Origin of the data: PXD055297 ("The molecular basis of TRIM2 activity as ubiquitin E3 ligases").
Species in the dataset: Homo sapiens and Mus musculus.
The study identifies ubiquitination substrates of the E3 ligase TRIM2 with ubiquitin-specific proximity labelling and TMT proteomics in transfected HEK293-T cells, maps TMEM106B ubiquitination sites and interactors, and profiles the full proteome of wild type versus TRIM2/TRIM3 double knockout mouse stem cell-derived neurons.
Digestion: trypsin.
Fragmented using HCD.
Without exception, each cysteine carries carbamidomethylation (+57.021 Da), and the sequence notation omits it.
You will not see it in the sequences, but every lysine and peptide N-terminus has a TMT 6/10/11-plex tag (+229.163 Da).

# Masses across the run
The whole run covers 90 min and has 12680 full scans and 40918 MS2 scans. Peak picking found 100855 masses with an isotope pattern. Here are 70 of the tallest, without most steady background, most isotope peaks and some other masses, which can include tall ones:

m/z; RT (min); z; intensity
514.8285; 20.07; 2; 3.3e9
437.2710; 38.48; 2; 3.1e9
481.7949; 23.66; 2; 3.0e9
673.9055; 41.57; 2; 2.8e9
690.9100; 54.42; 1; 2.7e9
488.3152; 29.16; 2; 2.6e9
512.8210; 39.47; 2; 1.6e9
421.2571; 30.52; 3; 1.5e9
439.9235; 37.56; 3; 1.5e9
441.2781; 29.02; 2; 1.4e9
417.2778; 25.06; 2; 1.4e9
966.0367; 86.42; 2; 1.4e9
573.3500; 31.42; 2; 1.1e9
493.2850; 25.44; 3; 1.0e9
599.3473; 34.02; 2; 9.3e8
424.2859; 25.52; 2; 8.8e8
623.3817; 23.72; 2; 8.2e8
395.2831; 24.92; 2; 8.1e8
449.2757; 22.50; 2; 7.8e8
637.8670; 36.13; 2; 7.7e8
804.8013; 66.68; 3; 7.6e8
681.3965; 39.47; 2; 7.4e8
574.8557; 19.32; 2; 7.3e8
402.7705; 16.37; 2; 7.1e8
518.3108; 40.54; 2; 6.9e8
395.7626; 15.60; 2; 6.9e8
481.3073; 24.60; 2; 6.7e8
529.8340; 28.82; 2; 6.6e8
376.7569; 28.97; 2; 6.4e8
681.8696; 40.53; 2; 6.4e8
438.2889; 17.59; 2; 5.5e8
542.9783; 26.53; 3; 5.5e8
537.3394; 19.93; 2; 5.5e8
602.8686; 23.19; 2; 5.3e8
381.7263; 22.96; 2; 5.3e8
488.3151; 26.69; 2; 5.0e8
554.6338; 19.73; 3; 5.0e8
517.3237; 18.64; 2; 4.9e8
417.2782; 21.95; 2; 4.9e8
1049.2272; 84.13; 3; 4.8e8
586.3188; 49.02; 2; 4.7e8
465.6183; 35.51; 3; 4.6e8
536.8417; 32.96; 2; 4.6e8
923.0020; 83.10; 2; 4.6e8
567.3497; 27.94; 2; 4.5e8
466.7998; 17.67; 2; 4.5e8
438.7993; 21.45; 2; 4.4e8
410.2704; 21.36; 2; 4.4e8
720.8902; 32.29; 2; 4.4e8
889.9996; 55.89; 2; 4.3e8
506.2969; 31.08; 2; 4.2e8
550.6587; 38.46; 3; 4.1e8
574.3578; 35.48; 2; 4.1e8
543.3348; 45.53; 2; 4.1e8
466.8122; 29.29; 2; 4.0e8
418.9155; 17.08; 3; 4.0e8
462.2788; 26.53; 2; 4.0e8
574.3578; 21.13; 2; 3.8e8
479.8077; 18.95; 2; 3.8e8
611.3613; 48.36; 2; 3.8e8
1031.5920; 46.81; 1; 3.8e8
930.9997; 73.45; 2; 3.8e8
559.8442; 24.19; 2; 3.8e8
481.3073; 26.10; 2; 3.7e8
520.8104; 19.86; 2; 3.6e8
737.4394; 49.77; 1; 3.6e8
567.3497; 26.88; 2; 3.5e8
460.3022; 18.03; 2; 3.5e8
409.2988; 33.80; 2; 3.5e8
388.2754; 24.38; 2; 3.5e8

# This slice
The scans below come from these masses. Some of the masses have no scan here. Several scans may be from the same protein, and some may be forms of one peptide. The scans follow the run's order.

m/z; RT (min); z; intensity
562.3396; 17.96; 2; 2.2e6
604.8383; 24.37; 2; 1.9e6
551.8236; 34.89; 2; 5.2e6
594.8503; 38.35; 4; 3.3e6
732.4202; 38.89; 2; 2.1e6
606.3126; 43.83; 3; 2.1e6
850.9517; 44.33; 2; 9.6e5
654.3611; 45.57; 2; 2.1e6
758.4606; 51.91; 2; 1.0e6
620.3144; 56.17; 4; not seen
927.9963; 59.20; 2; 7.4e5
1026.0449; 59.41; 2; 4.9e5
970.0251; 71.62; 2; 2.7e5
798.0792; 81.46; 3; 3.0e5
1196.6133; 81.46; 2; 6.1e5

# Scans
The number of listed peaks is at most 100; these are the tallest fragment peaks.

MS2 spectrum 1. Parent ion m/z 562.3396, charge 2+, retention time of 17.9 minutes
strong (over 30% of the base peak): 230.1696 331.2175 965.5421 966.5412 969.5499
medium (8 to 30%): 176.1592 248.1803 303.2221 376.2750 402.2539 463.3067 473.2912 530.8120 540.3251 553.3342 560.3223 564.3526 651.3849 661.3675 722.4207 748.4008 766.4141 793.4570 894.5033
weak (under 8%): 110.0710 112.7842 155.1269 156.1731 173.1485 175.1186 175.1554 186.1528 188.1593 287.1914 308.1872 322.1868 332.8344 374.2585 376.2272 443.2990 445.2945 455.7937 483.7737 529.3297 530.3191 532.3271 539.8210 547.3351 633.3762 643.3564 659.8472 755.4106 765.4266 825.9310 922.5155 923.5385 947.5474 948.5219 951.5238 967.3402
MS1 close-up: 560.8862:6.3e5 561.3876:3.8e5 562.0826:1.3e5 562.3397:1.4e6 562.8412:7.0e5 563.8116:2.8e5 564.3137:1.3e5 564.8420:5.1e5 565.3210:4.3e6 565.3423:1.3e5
Matched peaks: 230.1696 cleaved tag, 303.2221 a1, 331.2175 b1, 374.2585 a2, 376.2750 y1, 402.2539 b2, 445.2945 a3, 463.3067 y2, 473.2912 b3, 532.3271 a4, 553.3342 p-H2O^2+, 560.3223 b4, 564.3526 y3, 633.3762 y4-H2O, 643.3564 b5-H2O, 651.3849 y4, 661.3675 b5, 722.4207 y5, 748.4008 b6, 793.4570 y6
Top hit: TAASTSK
Confidence in the match: confident, 99%
Alternatives: n/a
Protein: Solute carrier family 38 member 10 (Slc38a10, Q5I012)

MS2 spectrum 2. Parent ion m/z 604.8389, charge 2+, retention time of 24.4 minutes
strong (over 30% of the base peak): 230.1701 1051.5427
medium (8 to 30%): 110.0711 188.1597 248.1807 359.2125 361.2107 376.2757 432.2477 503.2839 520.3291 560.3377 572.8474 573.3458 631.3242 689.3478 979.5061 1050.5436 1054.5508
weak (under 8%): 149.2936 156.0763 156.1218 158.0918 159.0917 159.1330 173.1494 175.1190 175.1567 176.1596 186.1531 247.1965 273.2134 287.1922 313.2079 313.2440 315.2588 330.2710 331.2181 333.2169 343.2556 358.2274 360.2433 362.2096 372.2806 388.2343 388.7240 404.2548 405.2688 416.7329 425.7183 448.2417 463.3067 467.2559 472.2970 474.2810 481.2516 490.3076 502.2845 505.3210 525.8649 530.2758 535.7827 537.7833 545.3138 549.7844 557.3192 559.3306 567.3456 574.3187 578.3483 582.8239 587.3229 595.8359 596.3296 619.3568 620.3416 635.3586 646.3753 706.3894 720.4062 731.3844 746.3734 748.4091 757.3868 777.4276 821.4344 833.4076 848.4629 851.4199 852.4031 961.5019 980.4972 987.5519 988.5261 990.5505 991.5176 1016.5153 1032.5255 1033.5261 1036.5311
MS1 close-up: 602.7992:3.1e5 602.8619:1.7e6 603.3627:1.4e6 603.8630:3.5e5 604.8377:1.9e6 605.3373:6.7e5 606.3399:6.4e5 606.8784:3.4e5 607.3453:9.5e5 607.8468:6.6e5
Matched peaks: 230.1701 cleaved tag, 333.2169 a1, 361.2107 b1, 376.2757 y1, 404.2548 a2, 432.2477 b2, 463.3067 y2, 503.2839 b3, 595.8359 p-H2O^2+, 596.3296 p-NH3^2+, 706.3894 y4, 746.3734 b5, 777.4276 y5, 833.4076 b6, 848.4629 y6
Top hit: MAAENSK
Confidence in the match: unlikely, 25%
Alternatives: n/a
Protein: TBC1 domain family member 22B (TBC1D22B, Q9NU19, Homo sapiens), if the peptide is right

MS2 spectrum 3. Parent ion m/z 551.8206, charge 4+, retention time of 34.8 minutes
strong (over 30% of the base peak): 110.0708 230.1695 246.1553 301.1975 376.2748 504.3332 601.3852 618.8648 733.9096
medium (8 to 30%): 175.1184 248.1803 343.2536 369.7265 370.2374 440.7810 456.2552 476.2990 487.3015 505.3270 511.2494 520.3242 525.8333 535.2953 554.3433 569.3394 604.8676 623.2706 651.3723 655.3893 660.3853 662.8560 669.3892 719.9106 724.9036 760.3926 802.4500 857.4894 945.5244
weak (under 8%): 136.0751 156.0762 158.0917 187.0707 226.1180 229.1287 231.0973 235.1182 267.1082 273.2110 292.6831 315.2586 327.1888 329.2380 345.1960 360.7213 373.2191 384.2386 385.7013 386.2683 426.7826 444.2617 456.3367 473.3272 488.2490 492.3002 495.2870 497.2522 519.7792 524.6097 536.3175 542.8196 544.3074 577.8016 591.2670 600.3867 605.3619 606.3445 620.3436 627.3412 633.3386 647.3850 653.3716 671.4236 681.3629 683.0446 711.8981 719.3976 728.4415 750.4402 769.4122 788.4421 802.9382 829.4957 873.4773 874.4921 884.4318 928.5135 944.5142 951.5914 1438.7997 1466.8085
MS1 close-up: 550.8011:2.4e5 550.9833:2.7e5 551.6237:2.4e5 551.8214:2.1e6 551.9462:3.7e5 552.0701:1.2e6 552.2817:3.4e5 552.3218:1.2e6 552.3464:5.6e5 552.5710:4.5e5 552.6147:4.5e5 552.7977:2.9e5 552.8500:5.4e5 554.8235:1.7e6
Matched peaks: 110.0708 H immonium, 187.0707 int(GE), 226.1180 int(PQ), 230.1695 cleaved tag, 231.0973 int(ET), 235.1182 int(HP), 267.1082 int(EH), 292.6831 y3-NH3^2+, 301.1975 y3^2+, 369.7265 y4^2+, 376.2748 y1, 384.2386 b5^2+, 386.2683 b1, 440.7810 b6^2+, 476.2990 b7^2+, 487.3015 y2-NH3, 504.3332 y2, 525.8333 b8^2+, 535.2953 b13^3+, 554.3433 b9^2+, 577.8016 y8^2+, 601.3852 y3, 618.8648 b10^2+, 627.3412 y9^2+, 651.3723 b4-NH3, 660.3853 b11-H2O^2+, 662.8560 y10^2+, 669.3892 b11^2+, 719.3976 y11^2+, 724.9036 b12-H2O^2+, 733.9096 b12^2+, 750.4402 b5-NH3, 951.5914 b7, 1466.8085 b12
Top hit: RPGQVLAVGETEHPQK
Confidence in the match: confident, 99%
Alternatives: n/a
Protein: Solute carrier family 38 member 10 (Slc38a10, Q5I012)
Looks chimeric with: ILSGAGEAR (2+, m/z 551.82): 175.1184 y1, 246.1553 y2, 456.3367 b2, 600.3867 b4, 671.4236 b5, 760.3926 y8, 857.4894 b7

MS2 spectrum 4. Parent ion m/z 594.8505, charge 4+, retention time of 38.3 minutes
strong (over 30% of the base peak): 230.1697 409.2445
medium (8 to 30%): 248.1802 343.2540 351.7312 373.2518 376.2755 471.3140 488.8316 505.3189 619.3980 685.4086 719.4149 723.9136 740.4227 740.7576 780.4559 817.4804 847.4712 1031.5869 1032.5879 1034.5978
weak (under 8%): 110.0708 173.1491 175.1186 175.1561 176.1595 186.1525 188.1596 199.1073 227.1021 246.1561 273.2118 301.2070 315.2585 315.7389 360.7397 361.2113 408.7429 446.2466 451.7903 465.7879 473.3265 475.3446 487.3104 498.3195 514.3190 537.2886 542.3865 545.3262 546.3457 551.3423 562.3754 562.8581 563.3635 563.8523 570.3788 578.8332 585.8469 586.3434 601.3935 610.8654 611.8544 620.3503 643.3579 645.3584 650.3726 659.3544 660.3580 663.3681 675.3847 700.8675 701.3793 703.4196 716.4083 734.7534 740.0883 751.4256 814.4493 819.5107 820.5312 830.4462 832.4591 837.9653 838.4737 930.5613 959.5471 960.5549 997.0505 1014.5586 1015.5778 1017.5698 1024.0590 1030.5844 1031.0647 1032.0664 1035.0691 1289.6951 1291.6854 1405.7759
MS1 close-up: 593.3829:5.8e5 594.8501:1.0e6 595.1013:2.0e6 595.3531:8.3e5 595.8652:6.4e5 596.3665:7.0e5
Matched peaks: 230.1697 cleaved tag, 351.7312 b2^2+, 376.2755 y1, 409.2445 b3^2+, 465.7879 b4^2+, 475.3446 y2, 488.8316 y5^2+, 546.3457 y6^2+, 562.3754 y3, 578.8332 b6^2+, 601.3935 y4-H2O, 610.8654 y7^2+, 619.3980 y4, 643.3579 b7^2+, 659.3544 int(EDKG), 675.3847 y8^2+, 700.8675 b8^2+, 723.9136 y9^2+, 780.4559 y10^2+, 817.4804 b3, 837.9653 y11^2+, 838.4737 y11^2+ M+1, 930.5613 b4
Top hit: KDDIPEEDKGSVK
Confidence in the match: confident, 99%
Alternatives: n/a
Protein: Protein FRG1 (Frg1, P97376)

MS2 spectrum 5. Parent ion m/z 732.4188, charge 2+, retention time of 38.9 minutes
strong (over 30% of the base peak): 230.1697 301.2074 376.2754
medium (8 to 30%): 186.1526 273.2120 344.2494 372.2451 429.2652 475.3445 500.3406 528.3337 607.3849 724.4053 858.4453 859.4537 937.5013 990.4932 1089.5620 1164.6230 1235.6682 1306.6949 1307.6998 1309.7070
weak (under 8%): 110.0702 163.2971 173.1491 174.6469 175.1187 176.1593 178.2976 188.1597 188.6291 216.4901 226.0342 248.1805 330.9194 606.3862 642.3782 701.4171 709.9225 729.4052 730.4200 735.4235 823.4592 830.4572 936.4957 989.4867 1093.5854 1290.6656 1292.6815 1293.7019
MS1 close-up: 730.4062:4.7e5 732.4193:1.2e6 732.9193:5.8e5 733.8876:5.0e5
Matched peaks: 230.1697 cleaved tag, 273.2120 a1, 301.2074 b1, 344.2494 a2, 372.2451 b2, 376.2754 y1, 429.2652 b3, 475.3445 y2, 500.3406 a4, 528.3337 b4, 606.3862 y3, 642.3782 b5, 701.4171 a6, 729.4052 b6, 735.4235 y4, 830.4572 a7, 858.4453 b7, 936.4957 y6, 989.4867 b8
Top hit: AAGVNSEMVK
Confidence in the match: confident, 99%
Alternatives: n/a
Protein: WD repeat-containing protein 82 (Wdr82, Q8BFQ4)

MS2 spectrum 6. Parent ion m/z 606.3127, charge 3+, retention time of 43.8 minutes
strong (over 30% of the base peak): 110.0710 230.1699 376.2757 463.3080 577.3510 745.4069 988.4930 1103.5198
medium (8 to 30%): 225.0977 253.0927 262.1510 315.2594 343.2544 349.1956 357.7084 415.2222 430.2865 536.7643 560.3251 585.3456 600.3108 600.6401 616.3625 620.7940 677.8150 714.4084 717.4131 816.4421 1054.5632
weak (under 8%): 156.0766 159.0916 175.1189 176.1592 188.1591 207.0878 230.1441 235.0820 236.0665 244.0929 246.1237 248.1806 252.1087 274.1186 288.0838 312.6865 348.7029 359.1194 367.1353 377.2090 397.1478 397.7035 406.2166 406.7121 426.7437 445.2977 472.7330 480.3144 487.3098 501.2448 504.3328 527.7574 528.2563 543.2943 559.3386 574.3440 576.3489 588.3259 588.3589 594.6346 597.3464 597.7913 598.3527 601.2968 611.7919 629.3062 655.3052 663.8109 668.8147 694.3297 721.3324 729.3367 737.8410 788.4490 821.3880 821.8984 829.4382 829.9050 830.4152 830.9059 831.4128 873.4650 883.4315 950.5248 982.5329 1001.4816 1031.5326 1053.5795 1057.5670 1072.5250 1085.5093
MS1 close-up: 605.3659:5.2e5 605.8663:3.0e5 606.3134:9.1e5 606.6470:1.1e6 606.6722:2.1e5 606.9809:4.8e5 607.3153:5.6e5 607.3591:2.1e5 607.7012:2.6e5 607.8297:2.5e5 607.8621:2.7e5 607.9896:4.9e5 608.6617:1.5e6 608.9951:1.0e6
Matched peaks: 110.0710 H immonium, 159.0916 W immonium, 225.0977 int(DH-CO), 230.1699 cleaved tag, 244.0929 int(AGD), 246.1237 int(SW-CO), 252.1087 int(HN), 253.0927 int(DH), 274.1186 int(SW), 288.0838 int(GDD), 315.2594 a1, 343.2544 b1, 348.7029 y4-H2O^2+, 349.1956 y4-NH3^2+, 357.7084 y4^2+, 359.1194 int(AGDD), 367.1353 int(DHN), 376.2757 y1, 406.2166 y5-H2O^2+, 406.7121 y5-NH3^2+, 415.2222 y5^2+, 430.2865 b2, 445.2977 y2-H2O, 463.3080 y2, 472.7330 y6^2+, 501.2448 y7^2+, 527.7574 y8-H2O^2+, 528.2563 y8-NH3^2+, 536.7643 y8^2+, 559.3386 y3-H2O, 560.3251 y3-NH3, 577.3510 y3, 598.3527 b3-H2O, 600.3108 p-H2O^3+, 600.6401 p-NH3^3+, 611.7919 b9-H2O^2+, 616.3625 b3, 620.7940 b9^2+, 668.8147 b10-H2O^2+, 677.8150 b10^2+, 694.3297 y10^2+, 714.4084 y4, 717.4131 a4, 721.3324 b11^2+, 737.8410 y11^2+, 745.4069 b4, 788.4490 a5, 816.4421 b5, 829.4382 y5, 873.4650 b6, 988.4930 b7, 1001.4816 y7, 1072.5250 y8, 1085.5093 b8-H2O, 1103.5198 b8
Top hit: LSWEAGDDHNSK
Confidence in the match: confident, 99%
Alternatives: n/a
Protein: Neural cell adhesion molecule L1-like protein (Chl1, P70232)

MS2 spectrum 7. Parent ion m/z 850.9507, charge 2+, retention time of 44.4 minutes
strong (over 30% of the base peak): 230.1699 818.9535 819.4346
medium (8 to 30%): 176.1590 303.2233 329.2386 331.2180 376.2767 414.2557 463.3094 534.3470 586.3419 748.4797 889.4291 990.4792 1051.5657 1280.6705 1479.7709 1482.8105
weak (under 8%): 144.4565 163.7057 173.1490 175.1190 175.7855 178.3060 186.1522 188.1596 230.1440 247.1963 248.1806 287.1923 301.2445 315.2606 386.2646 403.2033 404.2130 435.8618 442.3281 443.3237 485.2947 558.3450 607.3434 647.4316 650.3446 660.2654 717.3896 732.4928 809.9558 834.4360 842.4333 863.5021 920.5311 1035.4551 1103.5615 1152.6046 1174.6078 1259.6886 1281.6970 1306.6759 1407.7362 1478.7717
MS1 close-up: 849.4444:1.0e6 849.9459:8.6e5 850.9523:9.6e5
Matched peaks: 230.1699 cleaved tag, 303.2233 a1, 331.2180 b1, 376.2767 y1, 414.2557 b2-CH4SO, 463.3094 y2, 485.2947 b3-CH4SO, 534.3470 y3, 586.3419 b4-CH4SO, 647.4316 y4, 650.3446 b4, 748.4797 y5, 818.9535 p-CH4SO^2+, 842.4333 p-NH3^2+, 863.5021 y6, 889.4291 b7-CH4SO, 920.5311 y7, 990.4792 b8-CH4SO, 1051.5657 y8, 1103.5615 b9-CH4SO, 1152.6046 y9, 1174.6078 b10-CH4SO
Top hit: TM[Oxidation]ATMGDTLASK
Confidence in the match: confident, 99%
Alternatives: n/a
Protein: Protein transport protein Sec16A (Sec16a, E9QAT4)

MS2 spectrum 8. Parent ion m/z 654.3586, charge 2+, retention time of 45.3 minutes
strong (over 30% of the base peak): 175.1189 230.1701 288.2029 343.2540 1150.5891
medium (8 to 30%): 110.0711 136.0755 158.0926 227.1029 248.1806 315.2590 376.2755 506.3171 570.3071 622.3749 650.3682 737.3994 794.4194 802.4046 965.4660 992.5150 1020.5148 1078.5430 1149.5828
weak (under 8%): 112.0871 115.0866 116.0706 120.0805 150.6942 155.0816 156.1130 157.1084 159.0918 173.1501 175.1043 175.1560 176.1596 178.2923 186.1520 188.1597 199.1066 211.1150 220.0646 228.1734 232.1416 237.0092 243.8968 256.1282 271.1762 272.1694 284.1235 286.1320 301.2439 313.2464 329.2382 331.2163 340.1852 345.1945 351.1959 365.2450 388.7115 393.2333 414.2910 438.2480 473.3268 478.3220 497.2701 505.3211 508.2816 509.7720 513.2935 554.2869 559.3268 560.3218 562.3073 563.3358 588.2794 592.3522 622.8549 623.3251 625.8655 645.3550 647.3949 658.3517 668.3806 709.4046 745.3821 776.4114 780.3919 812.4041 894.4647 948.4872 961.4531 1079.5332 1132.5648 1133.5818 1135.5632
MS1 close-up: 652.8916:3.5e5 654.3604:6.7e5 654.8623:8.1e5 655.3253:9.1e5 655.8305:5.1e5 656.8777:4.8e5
Matched peaks: 112.0871 R-NH3 immonium, 136.0755 Y immonium, 155.0816 int(GP), 157.1084 y1-H2O, 158.0926 y1-NH3, 175.1189 y1, 199.1066 int(PE-CO), 227.1029 int(PE), 230.1701 cleaved tag, 271.1762 y2-NH3, 284.1235 int(GPE), 288.2029 y2, 315.2590 a1, 340.1852 int(PEL), 343.2540 b1, 478.3220 a2, 497.2701 y4-NH3, 506.3171 b2, 554.2869 y5-NH3, 563.3358 b3, 622.3749 a4, 645.3550 p-H2O^2+, 650.3682 b4, 658.3517 y6, 709.4046 a5, 737.3994 b5, 745.3821 y7, 776.4114 b6-H2O, 794.4194 b6, 802.4046 y8, 965.4660 y9, 1020.5148 b8
Top hit: LYGSSGPELR
Confidence in the match: confident, 99%
Alternatives: n/a
Protein: FH1/FH2 domain-containing protein 1 (Fhod1, Q6P9Q4)

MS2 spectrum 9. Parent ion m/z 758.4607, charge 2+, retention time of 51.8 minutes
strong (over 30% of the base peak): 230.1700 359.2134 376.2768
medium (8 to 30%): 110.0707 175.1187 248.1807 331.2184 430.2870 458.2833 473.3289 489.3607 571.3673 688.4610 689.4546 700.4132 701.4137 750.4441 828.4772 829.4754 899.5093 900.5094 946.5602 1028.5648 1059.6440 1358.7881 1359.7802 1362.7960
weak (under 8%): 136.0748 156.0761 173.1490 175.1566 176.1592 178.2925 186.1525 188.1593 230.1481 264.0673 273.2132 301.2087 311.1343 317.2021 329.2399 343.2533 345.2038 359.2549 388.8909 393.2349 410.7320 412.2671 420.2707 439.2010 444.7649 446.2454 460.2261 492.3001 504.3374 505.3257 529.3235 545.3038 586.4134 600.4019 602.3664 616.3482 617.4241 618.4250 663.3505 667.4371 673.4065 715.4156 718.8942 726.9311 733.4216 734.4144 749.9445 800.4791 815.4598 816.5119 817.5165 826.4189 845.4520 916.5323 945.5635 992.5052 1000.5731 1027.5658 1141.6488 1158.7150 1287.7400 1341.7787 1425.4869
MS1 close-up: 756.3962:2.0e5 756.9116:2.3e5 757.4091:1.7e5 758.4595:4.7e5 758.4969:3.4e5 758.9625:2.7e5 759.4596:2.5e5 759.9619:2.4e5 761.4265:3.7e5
Matched peaks: 230.1700 cleaved tag, 331.2184 a1, 359.2134 b1, 359.2549 y1-NH3, 376.2768 y1, 430.2870 a2, 458.2833 b2, 489.3607 y2, 571.3673 b3, 600.4019 y3-NH3, 617.4241 y3, 688.4610 y4, 700.4132 b4, 749.9445 p-NH3^2+, 800.4791 a5, 816.5119 y5, 828.4772 b5, 899.5093 b6, 945.5635 y6, 1027.5658 b7
Top hit: EVLEQAQIK
Confidence in the match: confident, 99%
Alternatives: n/a
Protein: Solute carrier family 38 member 10 (Slc38a10, Q5I012)

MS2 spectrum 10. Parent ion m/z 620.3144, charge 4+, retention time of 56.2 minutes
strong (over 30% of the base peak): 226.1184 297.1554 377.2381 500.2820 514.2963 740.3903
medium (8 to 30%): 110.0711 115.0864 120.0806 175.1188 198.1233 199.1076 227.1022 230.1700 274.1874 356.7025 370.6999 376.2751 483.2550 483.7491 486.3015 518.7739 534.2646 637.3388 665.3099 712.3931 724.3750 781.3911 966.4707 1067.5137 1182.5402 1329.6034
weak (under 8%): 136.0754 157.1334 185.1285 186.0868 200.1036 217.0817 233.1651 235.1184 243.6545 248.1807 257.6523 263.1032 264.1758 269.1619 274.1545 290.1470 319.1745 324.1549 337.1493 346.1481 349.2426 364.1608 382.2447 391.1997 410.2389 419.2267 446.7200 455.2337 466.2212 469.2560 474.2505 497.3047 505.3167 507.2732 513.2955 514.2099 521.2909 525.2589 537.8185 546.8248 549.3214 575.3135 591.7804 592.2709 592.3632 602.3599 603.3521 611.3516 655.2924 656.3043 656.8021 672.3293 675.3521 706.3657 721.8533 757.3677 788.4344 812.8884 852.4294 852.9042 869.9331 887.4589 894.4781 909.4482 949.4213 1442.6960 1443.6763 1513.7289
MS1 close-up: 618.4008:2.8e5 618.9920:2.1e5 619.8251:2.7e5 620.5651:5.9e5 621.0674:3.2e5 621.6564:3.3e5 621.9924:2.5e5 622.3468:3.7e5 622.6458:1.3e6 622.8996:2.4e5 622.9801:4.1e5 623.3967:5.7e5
Matched peaks: 110.0711 H immonium, 120.0806 F immonium, 157.1334 int(AI-CO), 175.1188 y1, 185.1285 int(AI), 186.0868 int(GQ), 198.1233 int(PQ-CO), 199.1076 int(PE-CO), 200.1036 int(QA), 217.0817 int(DT), 226.1184 int(PQ), 227.1022 int(PE), 230.1700 cleaved tag, 235.1184 int(HP), 257.6523 b2^2+, 263.1032 int(FD), 274.1874 y2, 297.1554 int(PQA), 319.1745 y5^2+, 324.1549 int(PEP), 346.1481 int(HPE-H2O), 349.2426 a1, 364.1608 int(HPE), 370.6999 b4^2+, 377.2381 b1, 391.1997 y7^2+, 410.2389 int(PQAI), 419.2267 b5^2+, 446.7200 y8-NH3^2+, 455.2337 y8^2+, 474.2505 b6-H2O^2+, 483.2550 b6^2+, 483.7491 y9^2+, 486.3015 a2, 500.2820 y4, 514.2963 b2, 518.7739 b7^2+, 525.2589 y10-H2O^2+, 534.2646 y10^2+, 575.3135 b8^2+, 591.7804 y11^2+, 611.3516 b3, 637.3388 y5, 656.3043 y12-H2O^2+, 656.8021 y12-NH3^2+, 665.3099 y12^2+, 672.3293 int(PQAIFD), 706.3657 b10^2+, 712.3931 a4, 721.8533 y13^2+, 724.3750 y6, 740.3903 b4, 757.3677 y14^2+, 781.3911 y7, 812.8884 y15-NH3^2+, 869.9331 y16^2+, 909.4482 y8, 966.4707 y9, 1067.5137 y10, 1182.5402 y11, 1329.6034 y12, 1442.6960 y13, 1513.7289 y14
Top hit: FHPEPQAIFDTGQGSHPEVR
Confidence in the match: confident, 99%
Alternatives: n/a
Protein: Solute carrier family 38 member 10 (Slc38a10, Q5I012)

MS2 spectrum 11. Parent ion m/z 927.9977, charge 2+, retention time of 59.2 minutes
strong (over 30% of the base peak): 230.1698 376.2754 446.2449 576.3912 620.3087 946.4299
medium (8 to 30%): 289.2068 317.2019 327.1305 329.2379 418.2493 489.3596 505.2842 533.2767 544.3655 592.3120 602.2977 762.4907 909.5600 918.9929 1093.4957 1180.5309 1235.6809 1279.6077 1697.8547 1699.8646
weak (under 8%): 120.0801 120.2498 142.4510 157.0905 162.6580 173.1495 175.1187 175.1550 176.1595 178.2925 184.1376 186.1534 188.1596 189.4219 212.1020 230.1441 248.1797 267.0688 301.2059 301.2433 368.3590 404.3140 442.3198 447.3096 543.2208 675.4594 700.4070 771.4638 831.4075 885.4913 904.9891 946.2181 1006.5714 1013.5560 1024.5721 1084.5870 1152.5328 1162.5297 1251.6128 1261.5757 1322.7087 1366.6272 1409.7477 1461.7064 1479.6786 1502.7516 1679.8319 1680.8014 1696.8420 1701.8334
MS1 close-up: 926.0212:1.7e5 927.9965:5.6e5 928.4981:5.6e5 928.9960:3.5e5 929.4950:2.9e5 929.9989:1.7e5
Matched peaks: 120.0801 F immonium, 212.1020 int(PN), 230.1698 cleaved tag, 289.2068 a1, 317.2019 b1, 327.1305 int(PND), 376.2754 y1, 418.2493 a2, 446.2449 b2, 489.3596 y2, 505.2842 a3, 533.2767 b3, 576.3912 y3, 592.3120 a4, 602.2977 b4-H2O, 620.3087 b4, 675.4594 y4, 762.4907 y5, 831.4075 b6, 909.5600 y6, 918.9929 p-H2O^2+, 946.4299 b7, 1006.5714 y7-H2O, 1093.4957 b8, 1152.5328 a9, 1162.5297 b9-H2O, 1180.5309 b9, 1235.6809 y9, 1279.6077 b10, 1322.7087 y10, 1366.6272 b11, 1409.7477 y11, 1461.7064 b12-H2O
Top hit: SESSPNDFSVSLK
Confidence in the match: confident, 99%
Alternatives: n/a
Protein: SH2/SH3 adapter protein Nck1 (Nck1, Q99M51)

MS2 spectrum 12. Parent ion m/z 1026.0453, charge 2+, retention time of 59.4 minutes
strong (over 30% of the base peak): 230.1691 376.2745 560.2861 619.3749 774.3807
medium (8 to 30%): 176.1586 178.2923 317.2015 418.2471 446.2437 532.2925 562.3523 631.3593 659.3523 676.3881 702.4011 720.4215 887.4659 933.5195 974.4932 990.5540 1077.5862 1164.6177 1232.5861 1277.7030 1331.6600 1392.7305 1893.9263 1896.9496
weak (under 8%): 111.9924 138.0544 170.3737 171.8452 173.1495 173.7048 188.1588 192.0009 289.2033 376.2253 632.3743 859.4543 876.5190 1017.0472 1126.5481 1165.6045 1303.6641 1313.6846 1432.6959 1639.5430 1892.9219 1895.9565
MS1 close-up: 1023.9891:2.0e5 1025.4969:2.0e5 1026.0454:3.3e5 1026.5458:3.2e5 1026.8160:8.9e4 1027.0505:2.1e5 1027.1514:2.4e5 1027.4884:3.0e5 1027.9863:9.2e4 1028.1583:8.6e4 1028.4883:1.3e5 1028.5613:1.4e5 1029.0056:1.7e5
Matched peaks: 230.1691 cleaved tag, 289.2033 a1, 317.2015 b1, 376.2745 y1, 418.2471 a2, 446.2437 b2, 532.2925 a3, 560.2861 b3, 562.3523 y2, 619.3749 y3, 631.3593 a4, 659.3523 b4, 720.4215 y4, 774.3807 b5, 876.5190 y6, 887.4659 b6, 974.4932 b7, 990.5540 y8, 1077.5862 y9, 1164.6177 y10, 1232.5861 b11, 1277.7030 y11, 1303.6641 a12, 1331.6600 b12, 1392.7305 y12, 1432.6959 b13
Top hit: SENVDISSGGGVTGWK
Confidence in the match: confident, 99%
Alternatives: n/a
Protein: Ras-related protein Rab-10 (Rab10, P61027)

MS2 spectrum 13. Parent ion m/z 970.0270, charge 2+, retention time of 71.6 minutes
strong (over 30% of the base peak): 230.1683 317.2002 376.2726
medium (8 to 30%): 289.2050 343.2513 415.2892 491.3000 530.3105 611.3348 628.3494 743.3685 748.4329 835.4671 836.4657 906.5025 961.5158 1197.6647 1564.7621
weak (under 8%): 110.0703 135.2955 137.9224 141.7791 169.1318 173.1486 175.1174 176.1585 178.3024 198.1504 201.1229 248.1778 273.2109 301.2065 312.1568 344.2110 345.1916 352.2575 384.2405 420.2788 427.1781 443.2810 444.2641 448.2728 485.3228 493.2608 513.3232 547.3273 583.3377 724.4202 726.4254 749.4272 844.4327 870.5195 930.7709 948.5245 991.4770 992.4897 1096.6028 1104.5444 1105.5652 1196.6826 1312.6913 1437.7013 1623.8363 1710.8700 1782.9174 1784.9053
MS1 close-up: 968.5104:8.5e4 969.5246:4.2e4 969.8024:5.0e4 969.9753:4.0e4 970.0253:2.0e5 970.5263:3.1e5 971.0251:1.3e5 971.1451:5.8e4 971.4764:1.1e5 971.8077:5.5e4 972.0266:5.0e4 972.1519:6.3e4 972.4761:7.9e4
Matched peaks: 230.1683 cleaved tag, 289.2050 a1, 317.2002 b1, 376.2726 y1, 427.1781 int(PVDD), 485.3228 a3, 491.3000 y2, 513.3232 b3, 628.3494 b4, 743.3685 b5, 748.4329 y5, 835.4671 y6, 836.4657 y6 M+1, 844.4327 b6, 961.5158 p-NH3^2+, 991.4770 b7, 1196.6826 y9
Top hit: SPVDDTFISGSLDK
Confidence in the match: confident, 99%
Alternatives: n/a
Protein: WD repeat-containing protein 82 (Wdr82, Q8BFQ4)

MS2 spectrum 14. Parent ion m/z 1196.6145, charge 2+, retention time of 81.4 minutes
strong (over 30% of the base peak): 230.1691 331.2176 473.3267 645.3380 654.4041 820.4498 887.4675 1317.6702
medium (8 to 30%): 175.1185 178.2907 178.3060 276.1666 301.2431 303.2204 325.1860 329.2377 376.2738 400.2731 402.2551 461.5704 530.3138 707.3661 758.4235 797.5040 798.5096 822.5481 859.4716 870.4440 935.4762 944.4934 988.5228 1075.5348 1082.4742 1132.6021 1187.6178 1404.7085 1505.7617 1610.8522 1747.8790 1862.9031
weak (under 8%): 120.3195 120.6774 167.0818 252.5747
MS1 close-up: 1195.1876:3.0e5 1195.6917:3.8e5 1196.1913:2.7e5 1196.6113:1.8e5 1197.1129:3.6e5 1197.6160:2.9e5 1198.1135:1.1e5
Matched peaks: 175.1185 y1, 230.1691 cleaved tag, 276.1666 y2, 303.2204 a1, 331.2176 b1, 402.2551 b2, 530.3138 b3, 645.3380 b4, 707.3661 y7, 758.4235 b5, 820.4498 y8, 859.4716 a6, 870.4440 b6-NH3, 887.4675 b6, 935.4762 y9, 988.5228 b7, 1075.5348 b8, 1187.6178 p-H2O^2+, 1317.6702 y12, 1404.7085 y13, 1505.7617 y14, 1747.8790 y16, 1862.9031 y17
Top hit: TAQDLETSPVWDLGSSSLTR
Confidence in the match: confident, 99%
Alternatives: n/a
Protein: Protein transport protein Sec16A (Sec16a, E9QAT4)

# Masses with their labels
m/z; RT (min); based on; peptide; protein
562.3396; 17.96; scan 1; TAASTSK; Slc38a10
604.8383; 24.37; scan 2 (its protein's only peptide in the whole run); MAAENSK (only a guess); TBC1D22B, if the peptide is right (rests on one peptide)
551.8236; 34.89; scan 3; RPGQVLAVGETEHPQK; Slc38a10
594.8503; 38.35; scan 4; KDDIPEEDKGSVK; Frg1
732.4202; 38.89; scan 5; AAGVNSEMVK; Wdr82
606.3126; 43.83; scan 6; LSWEAGDDHNSK; Chl1
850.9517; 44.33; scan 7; TM[Oxidation]ATMGDTLASK; Sec16a
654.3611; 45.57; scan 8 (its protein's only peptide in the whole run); LYGSSGPELR; Fhod1 (rests on one peptide)
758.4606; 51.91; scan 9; EVLEQAQIK; Slc38a10
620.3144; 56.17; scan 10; FHPEPQAIFDTGQGSHPEVR; Slc38a10
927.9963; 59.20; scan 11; SESSPNDFSVSLK; Nck1
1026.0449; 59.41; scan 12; SENVDISSGGGVTGWK; Rab10
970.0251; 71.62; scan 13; SPVDDTFISGSLDK; Wdr82
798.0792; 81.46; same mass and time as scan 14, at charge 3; TAQDLETSPVWDLGSSSLTR; Sec16a
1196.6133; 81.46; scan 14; TAQDLETSPVWDLGSSSLTR; Sec16a

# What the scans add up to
- Scans 1, 3, 9 and 10: 4 peptides of Solute carrier family 38 member 10 (Slc38a10, Q5I012). These scans cover residues 2-8, 452-460, 560-575 and 938-957 of its 1090 residues.
- Scans 5 and 13: 2 peptides of WD repeat-containing protein 82 (Wdr82, Q8BFQ4). These scans cover residues 116-129 and 163-172 of its 313 residues.
- Scans 7 and 14: 2 peptides of Protein transport protein Sec16A (Sec16a, E9QAT4). These scans cover residues 1737-1748 and 2079-2098 of its 2357 residues.